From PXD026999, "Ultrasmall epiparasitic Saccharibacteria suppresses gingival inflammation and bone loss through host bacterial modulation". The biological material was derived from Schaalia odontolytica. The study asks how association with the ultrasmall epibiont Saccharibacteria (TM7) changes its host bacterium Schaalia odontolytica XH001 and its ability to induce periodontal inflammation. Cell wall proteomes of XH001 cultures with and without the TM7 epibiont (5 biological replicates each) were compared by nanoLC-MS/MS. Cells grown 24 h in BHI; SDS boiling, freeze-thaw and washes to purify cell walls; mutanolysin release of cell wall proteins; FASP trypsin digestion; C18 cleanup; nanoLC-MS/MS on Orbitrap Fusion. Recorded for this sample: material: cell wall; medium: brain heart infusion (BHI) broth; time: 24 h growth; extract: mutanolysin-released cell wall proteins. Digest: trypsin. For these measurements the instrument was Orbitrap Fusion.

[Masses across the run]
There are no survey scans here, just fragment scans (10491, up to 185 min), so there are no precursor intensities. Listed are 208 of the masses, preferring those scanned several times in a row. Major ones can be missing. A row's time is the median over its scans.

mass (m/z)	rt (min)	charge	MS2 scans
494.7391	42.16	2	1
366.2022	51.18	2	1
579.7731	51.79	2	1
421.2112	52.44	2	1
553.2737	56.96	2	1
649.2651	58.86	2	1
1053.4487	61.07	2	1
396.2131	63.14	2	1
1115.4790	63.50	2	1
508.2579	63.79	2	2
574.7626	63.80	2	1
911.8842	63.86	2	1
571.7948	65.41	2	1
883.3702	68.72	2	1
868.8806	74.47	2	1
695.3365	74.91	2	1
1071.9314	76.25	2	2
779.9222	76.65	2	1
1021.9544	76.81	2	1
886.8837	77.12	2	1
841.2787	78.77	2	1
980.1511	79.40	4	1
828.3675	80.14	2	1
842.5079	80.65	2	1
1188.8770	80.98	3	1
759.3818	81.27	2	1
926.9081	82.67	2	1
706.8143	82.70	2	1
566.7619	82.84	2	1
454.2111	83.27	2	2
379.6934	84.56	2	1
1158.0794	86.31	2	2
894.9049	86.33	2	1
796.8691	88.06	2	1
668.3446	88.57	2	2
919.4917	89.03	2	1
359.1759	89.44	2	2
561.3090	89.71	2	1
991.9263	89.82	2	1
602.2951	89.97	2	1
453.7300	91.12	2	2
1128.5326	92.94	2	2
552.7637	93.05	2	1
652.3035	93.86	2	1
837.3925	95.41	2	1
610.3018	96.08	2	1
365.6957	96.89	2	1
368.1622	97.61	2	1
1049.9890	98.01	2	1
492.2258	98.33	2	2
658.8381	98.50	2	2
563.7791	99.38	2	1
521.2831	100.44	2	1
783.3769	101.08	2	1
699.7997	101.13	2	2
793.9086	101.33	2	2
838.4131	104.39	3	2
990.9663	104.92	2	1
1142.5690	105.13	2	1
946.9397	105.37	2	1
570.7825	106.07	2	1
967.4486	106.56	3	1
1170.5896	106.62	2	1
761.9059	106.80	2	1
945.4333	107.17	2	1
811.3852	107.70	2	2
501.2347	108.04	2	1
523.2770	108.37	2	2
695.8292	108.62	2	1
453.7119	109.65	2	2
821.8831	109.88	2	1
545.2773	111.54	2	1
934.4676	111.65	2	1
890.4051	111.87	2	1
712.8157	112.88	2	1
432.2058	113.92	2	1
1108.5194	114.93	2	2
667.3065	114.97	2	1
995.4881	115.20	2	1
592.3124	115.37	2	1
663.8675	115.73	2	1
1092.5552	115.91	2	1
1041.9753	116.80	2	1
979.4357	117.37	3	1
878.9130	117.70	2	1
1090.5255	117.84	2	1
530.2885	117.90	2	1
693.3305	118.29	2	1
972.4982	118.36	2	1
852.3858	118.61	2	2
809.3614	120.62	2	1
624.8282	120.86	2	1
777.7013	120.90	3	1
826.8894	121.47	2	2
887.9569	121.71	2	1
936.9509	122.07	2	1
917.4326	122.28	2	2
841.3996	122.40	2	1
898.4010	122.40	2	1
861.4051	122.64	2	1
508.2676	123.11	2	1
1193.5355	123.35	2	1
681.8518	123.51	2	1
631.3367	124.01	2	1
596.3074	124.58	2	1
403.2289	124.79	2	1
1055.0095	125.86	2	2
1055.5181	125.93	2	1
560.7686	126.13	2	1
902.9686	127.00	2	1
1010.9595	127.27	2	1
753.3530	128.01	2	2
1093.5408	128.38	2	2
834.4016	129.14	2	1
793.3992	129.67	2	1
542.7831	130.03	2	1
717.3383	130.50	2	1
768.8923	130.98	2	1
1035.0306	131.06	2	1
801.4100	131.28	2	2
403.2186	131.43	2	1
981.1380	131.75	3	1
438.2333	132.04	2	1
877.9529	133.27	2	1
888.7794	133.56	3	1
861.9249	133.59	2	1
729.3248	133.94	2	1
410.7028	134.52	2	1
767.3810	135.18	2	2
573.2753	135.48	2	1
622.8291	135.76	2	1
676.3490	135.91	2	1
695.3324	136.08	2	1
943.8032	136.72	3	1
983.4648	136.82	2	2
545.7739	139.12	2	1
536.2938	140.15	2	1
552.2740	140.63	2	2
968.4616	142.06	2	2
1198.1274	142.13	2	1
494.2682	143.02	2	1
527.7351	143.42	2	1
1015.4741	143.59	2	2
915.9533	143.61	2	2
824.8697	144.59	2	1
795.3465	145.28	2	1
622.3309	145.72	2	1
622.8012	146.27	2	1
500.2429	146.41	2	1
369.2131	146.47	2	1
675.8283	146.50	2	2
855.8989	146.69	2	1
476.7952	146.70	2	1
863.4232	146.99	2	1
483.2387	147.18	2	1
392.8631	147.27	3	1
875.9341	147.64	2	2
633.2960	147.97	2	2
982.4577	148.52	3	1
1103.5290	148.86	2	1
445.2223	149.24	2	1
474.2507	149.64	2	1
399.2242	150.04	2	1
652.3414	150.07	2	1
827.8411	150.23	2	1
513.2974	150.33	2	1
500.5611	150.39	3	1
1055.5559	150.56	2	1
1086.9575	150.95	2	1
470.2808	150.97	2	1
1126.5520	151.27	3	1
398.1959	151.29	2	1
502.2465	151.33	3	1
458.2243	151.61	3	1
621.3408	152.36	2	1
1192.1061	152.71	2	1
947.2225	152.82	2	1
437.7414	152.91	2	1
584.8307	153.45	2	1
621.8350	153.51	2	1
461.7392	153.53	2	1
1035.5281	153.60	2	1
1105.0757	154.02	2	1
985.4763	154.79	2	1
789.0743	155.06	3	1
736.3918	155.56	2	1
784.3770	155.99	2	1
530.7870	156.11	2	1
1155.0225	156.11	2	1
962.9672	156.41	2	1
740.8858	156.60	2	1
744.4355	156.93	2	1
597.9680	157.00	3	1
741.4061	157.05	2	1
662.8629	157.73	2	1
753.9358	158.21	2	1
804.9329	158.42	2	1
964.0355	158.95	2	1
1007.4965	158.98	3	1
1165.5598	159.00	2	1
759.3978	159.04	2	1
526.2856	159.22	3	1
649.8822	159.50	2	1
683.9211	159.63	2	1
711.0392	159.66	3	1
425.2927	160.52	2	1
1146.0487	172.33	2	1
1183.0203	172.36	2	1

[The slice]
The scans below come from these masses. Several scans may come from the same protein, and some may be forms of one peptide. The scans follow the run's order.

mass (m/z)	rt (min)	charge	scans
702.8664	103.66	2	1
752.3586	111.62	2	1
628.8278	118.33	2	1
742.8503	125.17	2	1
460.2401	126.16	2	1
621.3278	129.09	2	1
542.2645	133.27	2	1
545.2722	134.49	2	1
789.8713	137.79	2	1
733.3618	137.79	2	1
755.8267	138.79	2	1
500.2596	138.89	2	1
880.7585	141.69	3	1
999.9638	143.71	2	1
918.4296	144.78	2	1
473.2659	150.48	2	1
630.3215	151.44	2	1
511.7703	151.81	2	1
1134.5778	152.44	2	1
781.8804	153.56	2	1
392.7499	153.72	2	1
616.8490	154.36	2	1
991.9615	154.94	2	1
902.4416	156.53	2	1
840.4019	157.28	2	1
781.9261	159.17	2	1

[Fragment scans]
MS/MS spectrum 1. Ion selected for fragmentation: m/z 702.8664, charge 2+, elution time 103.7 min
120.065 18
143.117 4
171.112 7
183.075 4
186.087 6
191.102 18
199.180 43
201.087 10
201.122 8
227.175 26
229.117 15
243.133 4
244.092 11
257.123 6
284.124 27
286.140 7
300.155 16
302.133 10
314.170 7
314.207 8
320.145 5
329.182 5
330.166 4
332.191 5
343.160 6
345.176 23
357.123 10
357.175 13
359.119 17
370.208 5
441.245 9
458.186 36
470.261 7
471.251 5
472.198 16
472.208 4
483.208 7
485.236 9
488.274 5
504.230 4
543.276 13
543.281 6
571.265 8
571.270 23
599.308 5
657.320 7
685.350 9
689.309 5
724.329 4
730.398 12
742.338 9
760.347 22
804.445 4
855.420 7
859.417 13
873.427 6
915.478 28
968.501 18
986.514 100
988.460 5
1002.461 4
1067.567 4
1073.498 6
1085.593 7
Fragment assignments: {"y1 +T": 120.065, "y2 +A": 191.102, "y3 +E": 320.145, "b2 +LI": 227.175, "b3 +S": 314.207, "b5 +SS": 488.274, "b7 +LE": 730.398, "b9 +GQ": 915.478, "b10 +A": 986.514, "b11 +V": 1085.593, "y3-H2O": 302.133, "y7-H2O": 657.320, "b5-H2O": 470.261, "b10-H2O": 968.501, "b11-H2O": 1067.567, "a2": 199.180, "int(AV-CO)": 143.117, "int(AV)": 171.112, "int(EA-H2O)": 183.075, "int(GQ)": 186.087, "int(EA)": 201.087, "int(IS)": 201.122, "int(VE)": 229.117, "int(LE)": 243.133, "int(GQA)": 257.123, "int(LEG)": 300.155, "int(SLE)": 330.166}
Interpretation: LISSSLEGQAVEAT 0.99

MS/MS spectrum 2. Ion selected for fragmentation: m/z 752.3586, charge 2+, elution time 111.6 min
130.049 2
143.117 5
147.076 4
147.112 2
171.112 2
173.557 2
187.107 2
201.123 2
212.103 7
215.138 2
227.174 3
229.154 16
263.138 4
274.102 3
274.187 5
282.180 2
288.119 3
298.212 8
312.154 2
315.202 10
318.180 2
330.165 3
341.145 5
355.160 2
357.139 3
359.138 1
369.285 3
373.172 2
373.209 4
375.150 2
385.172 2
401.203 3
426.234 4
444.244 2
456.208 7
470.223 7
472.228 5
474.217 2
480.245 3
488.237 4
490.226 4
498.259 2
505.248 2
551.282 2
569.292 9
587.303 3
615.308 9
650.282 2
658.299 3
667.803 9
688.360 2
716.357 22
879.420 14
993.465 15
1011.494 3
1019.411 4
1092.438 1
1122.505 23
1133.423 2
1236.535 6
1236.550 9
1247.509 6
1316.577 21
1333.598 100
Fragment assignments: {"y1 +K": 147.112, "y3 +PA": 315.202, "y4 +E": 444.244, "y6 +GN": 615.308, "y7 +T": 716.357, "y8 +Y": 879.420, "y9 +N": 993.465, "y10 +E": 1122.505, "y11 +N": 1236.550, "y12 +P": 1333.598, "b2 +AV": 171.112, "y2-NH3": 201.123, "y4-H2O": 426.234, "y12-NH3": 1316.577, "y12-H2O++": 658.299, "a2": 143.117, "int(PN)": 212.103, "int(PNE)": 341.145}
Interpretation: AVPNENYTGNEPAK 0.99

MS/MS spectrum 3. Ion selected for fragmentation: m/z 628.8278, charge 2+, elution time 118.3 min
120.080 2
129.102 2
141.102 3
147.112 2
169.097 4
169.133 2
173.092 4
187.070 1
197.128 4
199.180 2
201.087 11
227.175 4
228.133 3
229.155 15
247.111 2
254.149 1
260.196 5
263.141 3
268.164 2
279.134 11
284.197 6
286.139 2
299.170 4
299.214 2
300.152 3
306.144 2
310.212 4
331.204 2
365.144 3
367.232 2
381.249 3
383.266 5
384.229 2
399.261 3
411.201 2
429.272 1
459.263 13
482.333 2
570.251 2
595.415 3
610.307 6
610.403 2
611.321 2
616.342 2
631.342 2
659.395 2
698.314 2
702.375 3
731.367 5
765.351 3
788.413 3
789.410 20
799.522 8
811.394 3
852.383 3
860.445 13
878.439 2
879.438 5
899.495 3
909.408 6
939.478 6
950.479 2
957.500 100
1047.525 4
Fragment assignments: {"y1 +K": 147.112, "y2 +L": 260.196, "y5 +QDQ": 631.342, "y6 +A": 702.375, "y7 +S": 789.410, "y8 +A": 860.445, "y9 +P": 957.500, "b2 +EA": 201.087, "b3 +V": 300.152, "y1-H2O": 129.102, "y9-H2O": 939.478, "a2": 173.092, "int(PA-CO)": 141.102, "int(PA)": 169.097, "int(VP-CO)": 169.133, "int(VP)": 197.128, "int(AVP)": 268.164, "int(PASAQD)": 570.251}
Interpretation: EAVPASAQDQLK 0.99

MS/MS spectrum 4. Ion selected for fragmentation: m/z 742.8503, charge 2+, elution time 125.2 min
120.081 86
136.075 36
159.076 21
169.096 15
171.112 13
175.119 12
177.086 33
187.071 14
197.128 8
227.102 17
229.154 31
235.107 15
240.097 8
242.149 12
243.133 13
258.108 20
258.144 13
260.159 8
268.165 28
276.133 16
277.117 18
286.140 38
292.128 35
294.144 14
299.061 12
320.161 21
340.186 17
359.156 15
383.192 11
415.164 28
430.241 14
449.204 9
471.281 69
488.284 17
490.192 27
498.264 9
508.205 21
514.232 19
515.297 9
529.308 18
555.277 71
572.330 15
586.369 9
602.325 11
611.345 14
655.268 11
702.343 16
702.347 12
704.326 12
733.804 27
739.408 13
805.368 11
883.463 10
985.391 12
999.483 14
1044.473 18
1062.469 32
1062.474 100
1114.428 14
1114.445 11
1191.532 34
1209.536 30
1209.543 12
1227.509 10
Fragment assignments: {"y2 +AS": 177.086, "b2 +FS": 235.107, "b5 +DGT": 508.205, "b7 +PV": 704.326, "b8 +T": 805.368, "b11 +AAD": 1062.474, "b12 +F": 1209.543, "y2-H2O": 159.076, "y3-H2O": 258.144, "b5-H2O": 490.192, "b11-H2O": 1044.473, "b12-H2O": 1191.532, "int(AAD)": 258.108, "int(TAAD)": 359.156, "int(PVTAAD)": 555.277, "Imm-F": 120.081}
Interpretation: FSDGTPVTAADFVAS 0.99

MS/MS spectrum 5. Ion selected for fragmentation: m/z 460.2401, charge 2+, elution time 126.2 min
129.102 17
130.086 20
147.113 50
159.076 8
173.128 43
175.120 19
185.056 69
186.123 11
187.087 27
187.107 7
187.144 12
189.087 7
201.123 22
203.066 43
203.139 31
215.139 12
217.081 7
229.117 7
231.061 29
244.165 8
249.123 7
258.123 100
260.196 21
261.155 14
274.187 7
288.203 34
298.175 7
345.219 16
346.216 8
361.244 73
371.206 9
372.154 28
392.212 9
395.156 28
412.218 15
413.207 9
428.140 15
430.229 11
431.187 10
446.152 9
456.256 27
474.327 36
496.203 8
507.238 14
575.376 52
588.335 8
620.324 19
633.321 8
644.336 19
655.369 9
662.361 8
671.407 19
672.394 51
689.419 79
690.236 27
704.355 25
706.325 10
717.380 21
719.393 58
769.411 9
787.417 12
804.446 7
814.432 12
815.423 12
Fragment assignments: {"y1 +K": 147.113, "y2 +I": 260.196, "y3 +T": 361.244, "y4 +I": 474.327, "y5 +T": 575.376, "y6 +N": 689.419, "y7 +D": 804.446, "b2 +DD": 231.061, "b4 +NT": 446.152, "y1-H2O": 129.102, "y1-NH3": 130.086, "y6-H2O": 671.407, "y6-NH3": 672.394, "y7-NH3": 787.417, "b4-H2O": 428.140, "a2": 203.066, "int(NTIT)": 430.229}
Interpretation: DDNTITIK 0.99

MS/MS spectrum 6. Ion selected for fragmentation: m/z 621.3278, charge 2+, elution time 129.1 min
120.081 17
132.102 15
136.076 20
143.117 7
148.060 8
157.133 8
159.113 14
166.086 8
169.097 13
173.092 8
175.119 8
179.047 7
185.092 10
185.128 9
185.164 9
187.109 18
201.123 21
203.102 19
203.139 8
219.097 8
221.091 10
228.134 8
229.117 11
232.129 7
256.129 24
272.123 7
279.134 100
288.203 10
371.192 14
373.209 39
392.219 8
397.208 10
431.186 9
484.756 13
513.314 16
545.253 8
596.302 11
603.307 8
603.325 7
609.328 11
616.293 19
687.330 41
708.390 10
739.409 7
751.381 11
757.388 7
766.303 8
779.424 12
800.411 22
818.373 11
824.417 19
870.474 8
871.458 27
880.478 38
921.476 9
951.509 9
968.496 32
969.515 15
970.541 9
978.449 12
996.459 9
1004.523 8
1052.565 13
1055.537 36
Fragment assignments: {"y3 +PEK": 373.209, "y5 +GD": 545.253, "y6 +A": 616.293, "y7 +A": 687.330, "y8 +L": 800.411, "y9 +A": 871.458, "y10 +P": 968.496, "y10++": 484.756, "y11 +S": 1055.537, "b2 +SV": 187.109, "b4 +SP": 371.192, "b2-H2O": 169.097, "b3-H2O": 256.129, "a2": 159.113}
Interpretation: SVSPALAAGDPEK 0.90

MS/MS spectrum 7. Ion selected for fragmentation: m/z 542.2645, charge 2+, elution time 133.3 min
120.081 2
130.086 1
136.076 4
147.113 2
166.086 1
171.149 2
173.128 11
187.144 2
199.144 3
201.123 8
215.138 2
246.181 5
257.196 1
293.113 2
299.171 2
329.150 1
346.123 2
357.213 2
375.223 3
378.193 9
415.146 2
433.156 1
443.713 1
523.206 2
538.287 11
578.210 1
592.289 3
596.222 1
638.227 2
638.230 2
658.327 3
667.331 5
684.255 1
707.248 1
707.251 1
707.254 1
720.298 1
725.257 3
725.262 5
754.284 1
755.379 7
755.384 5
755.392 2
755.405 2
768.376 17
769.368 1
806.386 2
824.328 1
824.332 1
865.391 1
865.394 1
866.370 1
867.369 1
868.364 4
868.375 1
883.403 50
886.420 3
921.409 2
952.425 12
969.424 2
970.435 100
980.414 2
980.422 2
Fragment assignments: {"y1 +K": 147.113, "y2 +V": 246.181, "y3 +E": 375.223, "y4 +Y": 538.287, "y5 +E": 667.331, "y6 +T": 768.376, "y7 +D": 883.403, "y8 +S": 970.435, "b2 +IS": 201.123, "y1-NH3": 130.086, "y3-H2O": 357.213, "y7-H2O": 865.394, "y7-NH3": 866.370, "y8-H2O": 952.425, "a2": 173.128, "int(EY)": 293.113, "int(DTE)": 346.123, "int(SDTE)": 433.156, "int(TEYE)": 523.206, "Imm-Y": 136.076}
Interpretation: ISDTEYEVK 0.99

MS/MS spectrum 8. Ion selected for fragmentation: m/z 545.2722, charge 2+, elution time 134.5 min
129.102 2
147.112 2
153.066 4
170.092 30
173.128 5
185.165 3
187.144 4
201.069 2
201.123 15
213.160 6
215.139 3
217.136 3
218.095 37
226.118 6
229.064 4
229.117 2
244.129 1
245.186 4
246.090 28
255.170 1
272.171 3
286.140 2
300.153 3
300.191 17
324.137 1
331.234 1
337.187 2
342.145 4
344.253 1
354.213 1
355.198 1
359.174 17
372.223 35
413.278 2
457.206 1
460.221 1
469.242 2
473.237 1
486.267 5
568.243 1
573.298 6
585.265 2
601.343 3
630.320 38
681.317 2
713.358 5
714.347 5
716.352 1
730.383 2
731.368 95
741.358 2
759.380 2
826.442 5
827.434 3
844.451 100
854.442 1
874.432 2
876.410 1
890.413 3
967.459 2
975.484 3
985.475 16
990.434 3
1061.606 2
Fragment assignments: {"y1 +K": 147.112, "y3 +PQ": 372.223, "y4 +N": 486.267, "y5 +S": 573.298, "y6 +G": 630.320, "y7 +T": 731.368, "y8 +I": 844.451, "y9 +M": 975.484, "b2 +NM": 246.090, "b3 +I": 359.174, "b4 +T": 460.221, "y1-H2O": 129.102, "y3-H2O": 354.213, "y3-NH3": 355.198, "y4-NH3": 469.242, "y7-H2O": 713.358, "y7-NH3": 714.347, "y8-H2O": 826.442, "b2-NH3": 229.064, "b3-NH3": 342.145, "a2": 218.095, "int(IT-CO)": 187.144, "int(IT)": 215.139, "int(PQ)": 226.118}
Interpretation: NMITGSNPQK 0.99

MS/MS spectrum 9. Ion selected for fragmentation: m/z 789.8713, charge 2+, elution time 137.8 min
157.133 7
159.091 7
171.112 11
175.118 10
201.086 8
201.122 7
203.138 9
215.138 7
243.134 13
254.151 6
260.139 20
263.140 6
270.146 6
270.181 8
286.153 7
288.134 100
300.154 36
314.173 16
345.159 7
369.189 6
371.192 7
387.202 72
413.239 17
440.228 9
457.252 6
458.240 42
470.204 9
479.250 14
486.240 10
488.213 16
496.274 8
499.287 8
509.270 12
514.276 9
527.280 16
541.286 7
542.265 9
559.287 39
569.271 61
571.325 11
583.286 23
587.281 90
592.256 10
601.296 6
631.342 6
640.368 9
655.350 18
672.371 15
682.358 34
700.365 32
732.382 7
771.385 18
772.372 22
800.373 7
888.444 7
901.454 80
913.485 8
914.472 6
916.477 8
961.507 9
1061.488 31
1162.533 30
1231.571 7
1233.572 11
Fragment assignments: {"y1 +R": 175.118, "y4 +EQC[Carbamidomethyl]": 592.256, "y7 +PVI": 901.454, "y8 +C[Carbamidomethyl]": 1061.488, "y9 +T": 1162.533, "y10 +A": 1233.572, "b3 +AIC[Carbamidomethyl]": 345.159, "a2": 157.133}
Interpretation: AIC[Carbamidomethyl]ATC[Carbamidomethyl]PVIEQC[Carbamidomethyl]R at M+1 0.75

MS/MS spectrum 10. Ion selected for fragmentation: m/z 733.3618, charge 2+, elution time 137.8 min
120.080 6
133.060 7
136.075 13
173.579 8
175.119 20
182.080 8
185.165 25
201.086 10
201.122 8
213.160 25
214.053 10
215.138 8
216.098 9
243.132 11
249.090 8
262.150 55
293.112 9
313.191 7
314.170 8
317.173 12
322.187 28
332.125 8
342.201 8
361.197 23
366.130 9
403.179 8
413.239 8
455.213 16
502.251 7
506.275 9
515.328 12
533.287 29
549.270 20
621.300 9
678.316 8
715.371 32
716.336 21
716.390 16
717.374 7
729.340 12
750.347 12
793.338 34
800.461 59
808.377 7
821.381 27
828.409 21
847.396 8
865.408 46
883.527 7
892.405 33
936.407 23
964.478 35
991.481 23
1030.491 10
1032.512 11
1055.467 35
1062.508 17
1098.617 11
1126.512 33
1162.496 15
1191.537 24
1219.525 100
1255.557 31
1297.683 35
Fragment assignments: {"y9": 865.408, "y10 +V": 964.478, "b4": 403.179, "b5 +V": 502.251, "y9-H2O": 847.396}
Interpretation: VSTDVVGTEMAGATK 0.80

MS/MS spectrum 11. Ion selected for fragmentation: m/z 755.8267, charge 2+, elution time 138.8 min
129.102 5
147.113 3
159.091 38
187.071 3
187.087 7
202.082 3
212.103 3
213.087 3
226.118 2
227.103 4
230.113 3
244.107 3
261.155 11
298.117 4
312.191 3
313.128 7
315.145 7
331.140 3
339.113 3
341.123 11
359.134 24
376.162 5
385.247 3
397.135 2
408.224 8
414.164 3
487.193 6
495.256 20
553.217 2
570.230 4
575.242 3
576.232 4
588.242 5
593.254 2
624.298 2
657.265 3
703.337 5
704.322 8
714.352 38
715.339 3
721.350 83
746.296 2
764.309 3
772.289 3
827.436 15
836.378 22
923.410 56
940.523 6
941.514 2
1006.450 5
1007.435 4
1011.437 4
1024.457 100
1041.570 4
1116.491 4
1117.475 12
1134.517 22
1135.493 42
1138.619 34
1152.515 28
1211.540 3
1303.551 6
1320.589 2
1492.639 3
Fragment assignments: {"y1 +K": 147.113, "y2 +N": 261.155, "y3 +F": 408.224, "y4 +S": 495.256, "y5 +E": 624.298, "y6 +P": 721.350, "y7 +D": 836.378, "y8 +S": 923.410, "y9 +T": 1024.457, "y10 +Q": 1152.515, "b3 +DGW": 359.134, "b4 +Q": 487.193, "b5 +T": 588.242, "y1-H2O": 129.102, "y6-H2O": 703.337, "y6-NH3": 704.322, "y9-H2O": 1006.450, "y9-NH3": 1007.435, "y10-NH3": 1135.493, "y11-H2O": 1320.589, "b3-H2O": 341.123, "b5-H2O": 570.230, "b6-H2O": 657.265, "b7-H2O": 772.289, "a3": 331.140, "int(QT-H2O)": 212.103, "int(DP)": 213.087, "int(PE)": 227.103, "int(QT)": 230.113, "int(GW)": 244.107, "int(WQ)": 315.145, "int(PESFN)": 575.242, "Imm-W": 159.091}
Interpretation: DGWQTSDPESFNK 0.99

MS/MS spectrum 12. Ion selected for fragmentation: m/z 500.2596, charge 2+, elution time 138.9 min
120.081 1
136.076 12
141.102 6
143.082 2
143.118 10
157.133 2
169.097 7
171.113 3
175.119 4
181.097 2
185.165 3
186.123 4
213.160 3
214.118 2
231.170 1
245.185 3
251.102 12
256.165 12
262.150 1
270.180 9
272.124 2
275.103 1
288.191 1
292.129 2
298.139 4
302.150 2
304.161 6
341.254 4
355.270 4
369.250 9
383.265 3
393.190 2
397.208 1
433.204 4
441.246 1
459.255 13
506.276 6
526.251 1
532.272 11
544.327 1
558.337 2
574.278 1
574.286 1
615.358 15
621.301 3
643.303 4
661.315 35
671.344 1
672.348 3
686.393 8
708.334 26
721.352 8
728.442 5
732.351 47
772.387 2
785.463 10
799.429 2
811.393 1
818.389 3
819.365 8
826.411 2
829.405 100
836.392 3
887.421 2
Fragment assignments: {"y1 +R": 175.119, "y2 +E": 304.161, "y3 +E": 433.204, "y4 +V": 532.272, "y5 +E": 661.315, "y6 +A": 732.351, "y7 +P": 829.405, "b2 +GL": 171.113, "y5-H2O": 643.303, "y7-H2O": 811.393, "a2": 143.118, "int(PA-CO)": 141.102, "int(PA)": 169.097, "int(PAE)": 298.139, "int(PAEV)": 397.208, "int(PAEVE)": 526.251}
Interpretation: GLPAEVEER 0.99

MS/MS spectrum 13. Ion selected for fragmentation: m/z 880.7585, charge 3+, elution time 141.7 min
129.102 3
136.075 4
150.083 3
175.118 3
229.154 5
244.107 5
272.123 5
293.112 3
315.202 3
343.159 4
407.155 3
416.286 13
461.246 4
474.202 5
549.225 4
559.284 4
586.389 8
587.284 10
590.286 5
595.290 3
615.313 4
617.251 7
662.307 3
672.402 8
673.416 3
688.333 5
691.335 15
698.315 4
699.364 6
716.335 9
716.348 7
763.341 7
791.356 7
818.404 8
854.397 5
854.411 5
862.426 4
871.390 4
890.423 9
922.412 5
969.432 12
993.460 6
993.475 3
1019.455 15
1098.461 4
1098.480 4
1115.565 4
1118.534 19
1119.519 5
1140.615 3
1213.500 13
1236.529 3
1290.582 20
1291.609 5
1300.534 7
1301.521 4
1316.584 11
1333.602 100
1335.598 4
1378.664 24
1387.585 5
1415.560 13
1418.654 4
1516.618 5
Fragment assignments: {"y3 +PAK": 315.202, "y6 +GNE": 615.313, "y7 +T": 716.348, "y9 +NY": 993.460, "y11 +NE": 1236.529, "y12 +P": 1333.602, "b2 +YE": 293.112, "b3 +N": 407.155, "b8": 922.412, "y1-H2O": 129.102, "y12-NH3": 1316.584, "b10-H2O": 1118.534, "b10-NH3": 1119.519, "Imm-Y": 136.075}
Interpretation: YENITATEITAVPNENYTGNEPAK at M+1 0.90

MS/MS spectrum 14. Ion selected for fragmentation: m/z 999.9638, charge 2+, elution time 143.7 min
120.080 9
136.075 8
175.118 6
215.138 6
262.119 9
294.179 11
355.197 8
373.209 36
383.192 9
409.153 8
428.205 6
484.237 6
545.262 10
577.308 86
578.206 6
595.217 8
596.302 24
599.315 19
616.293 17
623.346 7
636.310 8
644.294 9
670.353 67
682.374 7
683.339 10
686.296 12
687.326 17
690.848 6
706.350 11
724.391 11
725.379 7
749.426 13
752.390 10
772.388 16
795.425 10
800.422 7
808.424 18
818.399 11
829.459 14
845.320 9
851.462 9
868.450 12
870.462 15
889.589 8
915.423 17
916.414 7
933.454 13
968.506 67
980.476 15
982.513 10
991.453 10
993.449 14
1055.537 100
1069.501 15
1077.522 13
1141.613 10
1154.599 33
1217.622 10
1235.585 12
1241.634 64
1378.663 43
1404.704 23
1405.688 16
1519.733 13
Against scan 6, the neutral mass is about 757.27 Da heavier. Recurring here: that scan's y3, y5, y6, y7, y8, y10 and y11.
Fragment assignments: {"y3 +PEK": 373.209, "y5 +GD": 545.262, "y6 +A": 616.293, "y7 +A": 687.326, "y8 +L": 800.422, "y10 +PA": 968.506, "y11 +S": 1055.537, "y12 +V": 1154.599, "y13 +S": 1241.634, "y14 +Y": 1404.704, "y15 +D": 1519.733, "b2 +FN": 262.119, "b3 +M[Oxidation]": 409.153, "b5 +AD": 595.217, "b7 +YS": 845.320, "y3-H2O": 355.197, "precursor-NH3++": 991.453, "Imm-F": 120.080, "Imm-Y": 136.075}
Interpretation: FNM[Oxidation]ADYSVSPALAAGDPEK 0.99

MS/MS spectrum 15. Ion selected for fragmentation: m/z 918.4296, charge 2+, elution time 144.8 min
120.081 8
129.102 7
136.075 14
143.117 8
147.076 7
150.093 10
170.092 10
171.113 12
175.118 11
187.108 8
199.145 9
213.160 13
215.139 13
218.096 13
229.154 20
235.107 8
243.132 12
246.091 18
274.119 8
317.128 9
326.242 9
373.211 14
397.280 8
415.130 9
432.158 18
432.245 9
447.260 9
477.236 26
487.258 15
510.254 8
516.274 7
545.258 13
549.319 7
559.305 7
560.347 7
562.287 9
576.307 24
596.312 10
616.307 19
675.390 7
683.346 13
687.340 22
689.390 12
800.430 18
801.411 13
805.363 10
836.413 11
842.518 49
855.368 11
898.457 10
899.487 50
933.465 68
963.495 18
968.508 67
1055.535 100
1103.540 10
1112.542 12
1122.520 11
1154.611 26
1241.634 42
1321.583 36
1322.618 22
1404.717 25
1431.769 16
Compared with scan 6, this peptide measures about 594.20 Da heavier. Recurring here: scan 6's y3, y5, y7, y8, y10 and y11.
Fragment assignments: {"y3 +PEK": 373.211, "y5 +GD": 545.258, "y7 +AA": 687.340, "y8 +L": 800.430, "y10 +PA": 968.508, "y11 +S": 1055.535, "y12 +V": 1154.611, "y13 +S": 1241.634, "y14 +Y": 1404.717, "b2 +NM": 246.091, "b3 +A": 317.128, "b4 +D": 432.158, "y1-H2O": 129.102, "b4-NH3": 415.130, "a2": 218.096, "Imm-Y": 136.075}
Interpretation: NMADYSVSPALAAGDPEK 0.99

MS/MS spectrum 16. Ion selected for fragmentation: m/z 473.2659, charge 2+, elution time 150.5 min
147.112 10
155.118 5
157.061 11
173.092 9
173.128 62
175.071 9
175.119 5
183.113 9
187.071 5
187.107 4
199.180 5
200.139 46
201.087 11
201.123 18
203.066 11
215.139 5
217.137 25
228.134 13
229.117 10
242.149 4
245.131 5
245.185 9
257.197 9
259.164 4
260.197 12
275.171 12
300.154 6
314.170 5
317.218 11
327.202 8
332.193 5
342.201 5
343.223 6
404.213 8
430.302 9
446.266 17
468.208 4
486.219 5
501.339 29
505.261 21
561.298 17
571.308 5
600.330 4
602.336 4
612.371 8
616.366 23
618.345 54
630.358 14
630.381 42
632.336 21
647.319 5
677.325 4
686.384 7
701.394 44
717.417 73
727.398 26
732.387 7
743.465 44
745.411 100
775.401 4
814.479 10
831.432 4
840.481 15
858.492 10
Fragment assignments: {"y1 +K": 147.112, "y2 +L": 260.197, "y3 +G": 317.218, "y4 +L": 430.302, "y5 +A": 501.339, "y6 +E": 630.381, "y7 +L": 743.465, "y8 +D": 858.492, "b2 +SD": 203.066, "y6-H2O": 612.371, "y8-H2O": 840.481, "a2": 175.071, "int(ALG)": 242.149, "int(LEA)": 314.170}
Interpretation: SDLEALGLK 0.99

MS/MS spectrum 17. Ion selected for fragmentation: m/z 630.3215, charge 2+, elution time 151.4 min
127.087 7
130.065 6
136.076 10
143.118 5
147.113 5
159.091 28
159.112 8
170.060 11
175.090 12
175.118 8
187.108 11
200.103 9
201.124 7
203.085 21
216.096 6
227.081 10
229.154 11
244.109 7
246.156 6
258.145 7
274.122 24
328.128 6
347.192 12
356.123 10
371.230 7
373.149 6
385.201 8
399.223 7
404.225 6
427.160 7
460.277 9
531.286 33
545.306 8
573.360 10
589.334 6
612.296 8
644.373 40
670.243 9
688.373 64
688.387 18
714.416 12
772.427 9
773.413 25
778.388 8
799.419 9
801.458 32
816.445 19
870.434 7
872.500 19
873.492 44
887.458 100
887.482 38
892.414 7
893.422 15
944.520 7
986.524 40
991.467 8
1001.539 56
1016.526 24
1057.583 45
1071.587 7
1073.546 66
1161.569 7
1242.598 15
Fragment assignments: {"y1 +K": 147.113, "y3 +AE": 347.192, "y4 +L": 460.277, "y5 +L": 573.360, "y6 +D": 688.387, "y7 +Q": 816.445, "y8 +A": 887.482, "y9 +E": 1016.526, "y10 +G": 1073.546, "b2 +WG": 244.109, "b3 +E": 373.149, "y2-H2O": 258.145, "y7-NH3": 799.419, "b6-NH3": 670.243, "Imm-W": 159.091}
Interpretation: WGEAQDLLAEK 0.90

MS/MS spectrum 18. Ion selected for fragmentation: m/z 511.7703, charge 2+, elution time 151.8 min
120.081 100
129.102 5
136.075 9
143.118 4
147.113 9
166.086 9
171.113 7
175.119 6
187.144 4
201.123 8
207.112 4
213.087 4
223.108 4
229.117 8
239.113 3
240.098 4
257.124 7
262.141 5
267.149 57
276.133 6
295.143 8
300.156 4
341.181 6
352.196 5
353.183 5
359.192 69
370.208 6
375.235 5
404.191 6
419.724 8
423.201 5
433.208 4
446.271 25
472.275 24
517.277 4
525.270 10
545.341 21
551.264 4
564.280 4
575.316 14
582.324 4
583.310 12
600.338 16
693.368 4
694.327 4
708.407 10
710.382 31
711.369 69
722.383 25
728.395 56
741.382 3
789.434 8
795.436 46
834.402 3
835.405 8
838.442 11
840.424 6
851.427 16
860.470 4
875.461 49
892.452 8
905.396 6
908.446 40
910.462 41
Fragment assignments: {"y1 +R": 175.119, "y3 +VT": 375.235, "y4 +A": 446.271, "y5 +E": 575.316, "y6 +F": 722.383, "y7 +E": 851.427, "y8 +G": 908.446, "b2 +LG": 171.113, "b3 +E": 300.156, "y6-NH3++": 353.183, "y7-NH3": 834.402, "a2": 143.118, "Imm-F": 120.081, "y7-NH3 isotope": 835.405}
Interpretation: LGEFEAVTR at M+1 0.99

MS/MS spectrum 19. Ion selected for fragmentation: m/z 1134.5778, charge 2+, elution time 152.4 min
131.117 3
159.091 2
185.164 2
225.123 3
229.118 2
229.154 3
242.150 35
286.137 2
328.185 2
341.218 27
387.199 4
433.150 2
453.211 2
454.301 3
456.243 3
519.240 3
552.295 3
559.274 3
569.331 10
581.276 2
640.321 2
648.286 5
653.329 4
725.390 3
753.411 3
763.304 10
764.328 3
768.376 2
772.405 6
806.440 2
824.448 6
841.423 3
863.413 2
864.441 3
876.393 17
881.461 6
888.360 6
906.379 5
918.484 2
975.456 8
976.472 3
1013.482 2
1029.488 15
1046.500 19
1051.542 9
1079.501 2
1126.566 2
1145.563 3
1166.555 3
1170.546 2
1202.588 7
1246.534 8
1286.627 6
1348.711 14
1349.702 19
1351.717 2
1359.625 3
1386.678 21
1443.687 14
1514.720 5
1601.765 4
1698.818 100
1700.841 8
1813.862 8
Fragment assignments: {"y4": 519.240, "y5 +E": 648.286, "y6 +D": 763.304, "y7 +L": 876.393, "y8 +V": 975.456, "y9 +A": 1046.500, "y10 +V": 1145.563, "y11 +G": 1202.588, "y13 +PS": 1386.678, "y14 +G": 1443.687, "y15 +A": 1514.720, "y16 +S": 1601.765, "y17 +P": 1698.818, "y18 +D": 1813.862, "b2 +LQ": 242.150, "b3 +V": 341.218, "b4 +I": 454.301, "b5 +D": 569.331, "b7 +PS": 753.411, "b8 +A": 824.448, "b9 +G": 881.461, "b2-NH3": 225.123, "b5-NH3": 552.295, "b8-H2O": 806.440, "b9-NH3": 864.441, "int(ID)": 229.118, "int(VID)": 328.185, "int(QVID)": 456.243}
Interpretation: LQVIDPSAGPSGVAVLDENEEK at M+1 0.99

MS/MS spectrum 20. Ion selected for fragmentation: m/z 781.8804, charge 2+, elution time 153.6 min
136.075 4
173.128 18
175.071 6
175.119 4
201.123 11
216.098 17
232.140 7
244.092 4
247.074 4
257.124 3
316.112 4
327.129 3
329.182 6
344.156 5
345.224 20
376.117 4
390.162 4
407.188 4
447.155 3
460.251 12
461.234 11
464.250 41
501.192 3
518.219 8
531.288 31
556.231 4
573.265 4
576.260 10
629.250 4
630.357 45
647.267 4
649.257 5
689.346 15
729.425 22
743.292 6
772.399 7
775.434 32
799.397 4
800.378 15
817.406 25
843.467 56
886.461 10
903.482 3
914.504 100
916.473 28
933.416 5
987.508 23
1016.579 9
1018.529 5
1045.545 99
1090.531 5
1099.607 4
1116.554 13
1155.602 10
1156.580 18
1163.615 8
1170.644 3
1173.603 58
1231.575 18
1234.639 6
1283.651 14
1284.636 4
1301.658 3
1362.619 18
Fragment assignments: {"y5": 461.234, "y6 +D": 576.260, "y7 +L": 689.346, "y8 +Q": 817.406, "y9 +V": 916.473, "y10 +A": 987.508, "y11 +E": 1116.554, "y12 +D": 1231.575, "y13 +M": 1362.619, "b2 +SI": 201.123, "b6": 647.267, "y8-H2O": 799.397, "y8-NH3": 800.378, "b6-H2O": 629.250, "a2": 173.128, "int(GDA)": 244.092, "int(DEA)": 316.112, "int(MDE)": 376.117, "int(MDEA)": 447.155}
Interpretation: SIMDEAVQLDGDAAK 0.90

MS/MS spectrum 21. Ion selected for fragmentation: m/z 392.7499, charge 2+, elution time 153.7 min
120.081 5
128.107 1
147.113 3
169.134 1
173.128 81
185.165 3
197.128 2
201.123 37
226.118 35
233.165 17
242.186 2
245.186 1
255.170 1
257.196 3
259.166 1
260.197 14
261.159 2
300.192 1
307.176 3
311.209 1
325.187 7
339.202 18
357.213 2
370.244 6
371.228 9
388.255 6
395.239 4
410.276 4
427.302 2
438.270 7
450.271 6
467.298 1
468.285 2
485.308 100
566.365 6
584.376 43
Fragment assignments: {"y1 +K": 147.113, "y2 +I": 260.197, "y3 +Q": 388.255, "y4 +P": 485.308, "y5 +V": 584.376, "b2 +SL": 201.123, "b3 +V": 300.192, "y2-H2O": 242.186, "y3-H2O": 370.244, "y3-NH3": 371.228, "y4-H2O": 467.298, "y4-NH3": 468.285, "a2": 173.128, "int(VP-CO)": 169.134, "int(VP)": 197.128, "int(PQ)": 226.118, "int(VPQ)": 325.187, "int(PQI)": 339.202, "int(LVPQ)": 438.270}
Interpretation: SLVPQIK 0.99

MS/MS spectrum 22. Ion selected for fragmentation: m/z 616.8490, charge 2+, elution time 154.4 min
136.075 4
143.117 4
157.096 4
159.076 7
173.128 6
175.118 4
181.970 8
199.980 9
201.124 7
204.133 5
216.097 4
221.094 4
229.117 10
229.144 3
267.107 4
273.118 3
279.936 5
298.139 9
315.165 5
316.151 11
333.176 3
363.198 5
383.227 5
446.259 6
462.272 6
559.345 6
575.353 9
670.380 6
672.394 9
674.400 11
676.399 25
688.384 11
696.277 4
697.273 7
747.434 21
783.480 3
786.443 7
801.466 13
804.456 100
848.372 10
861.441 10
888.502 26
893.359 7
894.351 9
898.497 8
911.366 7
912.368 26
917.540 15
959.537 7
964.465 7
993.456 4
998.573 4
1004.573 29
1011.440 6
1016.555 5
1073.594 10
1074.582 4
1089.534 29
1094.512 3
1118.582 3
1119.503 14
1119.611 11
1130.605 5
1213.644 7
Fragment assignments: {"y1 +R": 175.118, "y3 +TS": 363.198, "y4 +V": 462.272, "y5 +L": 575.353, "y6 +T": 676.399, "y7 +A": 747.434, "y8 +G": 804.456, "y9 +L": 917.540, "y10 +S": 1004.573, "y11 +D": 1119.611, "b2 +LD": 229.117, "b3 +S": 316.151, "y8-H2O": 786.443, "b3-H2O": 298.139, "a2": 201.124}
Interpretation: LDSLGATLVTSR 0.99

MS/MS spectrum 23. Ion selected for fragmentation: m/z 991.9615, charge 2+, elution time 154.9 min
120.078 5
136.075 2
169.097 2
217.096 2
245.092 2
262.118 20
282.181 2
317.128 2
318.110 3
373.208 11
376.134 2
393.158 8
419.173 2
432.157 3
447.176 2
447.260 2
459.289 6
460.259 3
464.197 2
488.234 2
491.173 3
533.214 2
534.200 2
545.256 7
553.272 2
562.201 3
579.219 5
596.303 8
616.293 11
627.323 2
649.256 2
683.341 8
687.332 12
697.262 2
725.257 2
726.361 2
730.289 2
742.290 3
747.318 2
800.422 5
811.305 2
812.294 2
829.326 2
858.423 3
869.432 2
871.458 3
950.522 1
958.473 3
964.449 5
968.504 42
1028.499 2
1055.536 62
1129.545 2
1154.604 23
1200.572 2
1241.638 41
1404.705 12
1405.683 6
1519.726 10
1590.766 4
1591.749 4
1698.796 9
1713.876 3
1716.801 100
Relative to scan 14, this peptide measures about 16.00 Da lighter. Recurring here: scan 14's y7, y8, y10, y11, y12, y13, y14 and y15. Shifted by that mass: that scan's b3 to 393.158, b5 to 579.219, b7 to 829.326.
Fragment assignments: {"y3 +PEK": 373.208, "y4 +D": 488.234, "y5 +G": 545.256, "y6 +A": 616.293, "y7 +A": 687.332, "y8 +L": 800.422, "y9 +A": 871.458, "y10 +P": 968.504, "y11 +S": 1055.536, "y12 +V": 1154.604, "y13 +S": 1241.638, "y14 +Y": 1404.705, "y15 +D": 1519.726, "y16 +A": 1590.766, "b2 +FN": 262.118, "b3 +M": 393.158, "b4 +A": 464.197, "b5 +D": 579.219, "b6 +Y": 742.290, "b7 +S": 829.326, "b2-NH3": 245.092, "b3-NH3": 376.134, "b5-NH3": 562.201, "b6-NH3": 725.257, "b7-H2O": 811.305, "b7-NH3": 812.294, "int(PA)": 169.097, "int(PAL)": 282.181, "int(NMA)": 317.128, "int(MAD)": 318.110, "int(NMAD)": 432.157, "Imm-F": 120.078, "Imm-Y": 136.075}
Interpretation: FNMADYSVSPALAAGDPEK 0.99

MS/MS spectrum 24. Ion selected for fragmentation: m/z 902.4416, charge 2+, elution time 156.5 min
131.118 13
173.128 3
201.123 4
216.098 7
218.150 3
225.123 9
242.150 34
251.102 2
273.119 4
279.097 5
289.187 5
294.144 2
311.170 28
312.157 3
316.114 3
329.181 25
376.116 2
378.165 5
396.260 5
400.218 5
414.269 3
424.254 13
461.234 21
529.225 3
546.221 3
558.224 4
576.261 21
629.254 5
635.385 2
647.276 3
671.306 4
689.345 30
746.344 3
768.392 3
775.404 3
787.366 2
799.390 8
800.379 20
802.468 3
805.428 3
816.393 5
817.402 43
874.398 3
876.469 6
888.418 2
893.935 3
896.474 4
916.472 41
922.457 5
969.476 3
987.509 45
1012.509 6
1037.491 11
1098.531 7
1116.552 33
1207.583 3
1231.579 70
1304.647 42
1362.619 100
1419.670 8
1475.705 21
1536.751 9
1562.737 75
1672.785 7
Relative to scan 20, this peptide measures about 241.12 Da heavier. Recurring here: that scan's y6, y7, y8, y9, y10, y11, y12 and y13.
Fragment assignments: {"y2 +AK": 218.150, "y3 +A": 289.187, "y5 +GD": 461.234, "y6 +D": 576.261, "y7 +L": 689.345, "y8 +Q": 817.402, "y9 +V": 916.472, "y10 +A": 987.509, "y11 +E": 1116.552, "y12 +D": 1231.579, "y13 +M": 1362.619, "y14 +I": 1475.705, "y15 +S": 1562.737, "b2 +LQ": 242.150, "b3 +S": 329.181, "b8": 888.418, "y2-NH3": 201.123, "y8-H2O": 799.390, "y8-NH3": 800.379, "y16-H2O": 1672.785, "b2-NH3": 225.123, "b3-H2O": 311.170, "b3-NH3": 312.157, "b4-H2O": 424.254, "b6-NH3": 671.306, "b9-H2O": 969.476, "precursor-NH3++": 893.935, "int(QS)": 216.098, "int(DEA)": 316.114, "int(MDE)": 376.116}
Interpretation: LQSIMDEAVQLDGDAAK 0.99

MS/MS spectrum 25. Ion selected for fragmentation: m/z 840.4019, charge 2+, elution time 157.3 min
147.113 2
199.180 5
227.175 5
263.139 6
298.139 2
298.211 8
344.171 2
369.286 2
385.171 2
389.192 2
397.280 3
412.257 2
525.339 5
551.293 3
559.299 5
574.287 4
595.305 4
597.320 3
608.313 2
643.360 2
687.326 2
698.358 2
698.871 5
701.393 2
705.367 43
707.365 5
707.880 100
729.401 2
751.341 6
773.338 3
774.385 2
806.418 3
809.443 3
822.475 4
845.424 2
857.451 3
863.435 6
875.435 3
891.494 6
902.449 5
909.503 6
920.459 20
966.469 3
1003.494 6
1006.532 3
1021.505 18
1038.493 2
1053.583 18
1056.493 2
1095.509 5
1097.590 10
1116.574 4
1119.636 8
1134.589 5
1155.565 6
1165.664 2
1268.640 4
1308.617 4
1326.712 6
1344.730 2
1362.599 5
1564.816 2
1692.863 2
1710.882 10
Fragment assignments: {"y2 +PF": 263.139, "y7": 751.341, "y9 +SK": 966.469, "y10 +E": 1095.509, "y12 +NV": 1308.617}
Interpretation: GAGWNVESKPGYGNPF 0.55

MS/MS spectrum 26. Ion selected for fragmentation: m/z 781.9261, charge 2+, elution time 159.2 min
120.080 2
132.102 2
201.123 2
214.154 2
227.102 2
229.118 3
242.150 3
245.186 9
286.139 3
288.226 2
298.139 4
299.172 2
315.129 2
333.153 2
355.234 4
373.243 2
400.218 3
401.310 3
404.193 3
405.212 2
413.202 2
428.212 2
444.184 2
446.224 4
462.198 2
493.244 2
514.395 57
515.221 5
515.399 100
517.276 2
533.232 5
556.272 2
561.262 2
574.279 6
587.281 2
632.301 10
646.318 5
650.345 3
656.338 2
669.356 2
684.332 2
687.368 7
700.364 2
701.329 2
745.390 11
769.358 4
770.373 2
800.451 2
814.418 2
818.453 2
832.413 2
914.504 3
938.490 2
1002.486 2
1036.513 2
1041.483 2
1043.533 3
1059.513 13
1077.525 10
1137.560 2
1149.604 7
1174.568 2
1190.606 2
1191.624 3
Fragment assignments: {"y1 +L": 132.102, "y2 +L": 245.186, "y3 +Q": 373.243, "y8": 818.453, "b2 +VE": 229.118, "b3 +G": 286.139, "b5 +FQ": 561.262, "b6 +A": 632.301, "b7 +I": 745.390, "b8 +S": 832.413, "b11 +STG": 1077.525, "b12 +L": 1190.606, "y3-H2O": 355.234, "y8-H2O": 800.451, "y9-NH3": 914.504, "b8-H2O": 814.418, "b10-H2O": 1002.486, "b11-H2O": 1059.513, "a2": 201.123, "int(GLQ)": 299.172, "int(GFQ)": 333.153, "int(QAIS)": 400.218, "int(GFQA)": 404.193, "int(EGFQ)": 462.198, "Imm-F": 120.080}
Interpretation: VEGFQAISSTGLQLL 0.99

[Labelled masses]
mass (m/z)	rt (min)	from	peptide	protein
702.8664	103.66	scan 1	LISSSLEGQAVEAT	ABC transporter substrate-binding protein (A0A0V8S091)
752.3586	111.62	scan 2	AVPNENYTGNEPAK	ABC transporter substrate-binding protein (A0A0V8S091)
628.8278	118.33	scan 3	EAVPASAQDQLK	ABC transporter substrate-binding protein (A0A0V8S091)
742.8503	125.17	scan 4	FSDGTPVTAADFVAS	ABC transporter substrate-binding protein (A0A0V8S091)
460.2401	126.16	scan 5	DDNTITIK	ABC transporter substrate-binding protein (A0A0V8S091)
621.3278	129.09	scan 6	SVSPALAAGDPEK	ABC transporter substrate-binding protein (A0A0V8S091)
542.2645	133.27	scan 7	ISDTEYEVK	ABC transporter substrate-binding protein (A0A0V8S091)
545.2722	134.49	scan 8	NMITGSNPQK	ABC transporter substrate-binding protein (A0A0V8S091)
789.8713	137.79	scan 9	AIC[Carbamidomethyl]ATC[Carbamidomethyl]PVIEQC[Carbamidomethyl]R at M+1 (uncertain)	-
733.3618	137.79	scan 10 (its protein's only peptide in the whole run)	VSTDVVGTEMAGATK (uncertain)	gpsA, if the peptide is right (rests on one peptide)
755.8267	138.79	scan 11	DGWQTSDPESFNK	ABC transporter substrate-binding protein (A0A0V8S091)
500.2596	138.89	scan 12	GLPAEVEER	purB
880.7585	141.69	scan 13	YENITATEITAVPNENYTGNEPAK at M+1	ABC transporter substrate-binding protein (A0A0V8S091)
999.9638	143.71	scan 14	FNM[Oxidation]ADYSVSPALAAGDPEK	ABC transporter substrate-binding protein (A0A0V8S091)
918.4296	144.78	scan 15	NMADYSVSPALAAGDPEK	ABC transporter substrate-binding protein (A0A0V8S091)
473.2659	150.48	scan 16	SDLEALGLK	ABC transporter substrate-binding protein (A0A0V8S091)
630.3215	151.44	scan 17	WGEAQDLLAEK	ABC transporter substrate-binding protein (A0A0V8S091)
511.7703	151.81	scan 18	LGEFEAVTR at M+1	purB
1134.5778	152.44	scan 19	LQVIDPSAGPSGVAVLDENEEK at M+1	trpB
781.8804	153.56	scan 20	SIMDEAVQLDGDAAK	ABC transporter substrate-binding protein (A0A0V8S091)
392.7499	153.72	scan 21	SLVPQIK	ABC transporter substrate-binding protein (A0A0V8S091)
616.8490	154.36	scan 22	LDSLGATLVTSR	purB
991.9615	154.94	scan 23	FNMADYSVSPALAAGDPEK	ABC transporter substrate-binding protein (A0A0V8S091)
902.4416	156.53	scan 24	LQSIMDEAVQLDGDAAK	ABC transporter substrate-binding protein (A0A0V8S091)
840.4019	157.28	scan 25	GAGWNVESKPGYGNPF (uncertain)	ABC transporter substrate-binding protein (A0A0V8S091), if the peptide is right
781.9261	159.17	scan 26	VEGFQAISSTGLQLL	ABC transporter substrate-binding protein (A0A0V8S091)

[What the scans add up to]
- Scans 1, 2, 3, 4, 5, 6, 7, 8, 11, 13, 14, 15, 16, 17, 20, 21, 23, 24 and 26: 18 peptides of ABC transporter substrate-binding protein (APY09_04640, A0A0V8S091). These scans cover residues 83-110, 117-131, 156-163, 202-225, 253-264, 308-321, 371-386, 443-472, 475-485 and 495-519 of its 524 residues. Scan 25 may belong here too.
- Scans 12, 18 and 22: 3 peptides of Adenylosuccinate lyase (purB, A0A2X0UI78). These scans cover residues 97-105, 344-355 and 456-464 of its 485 residues.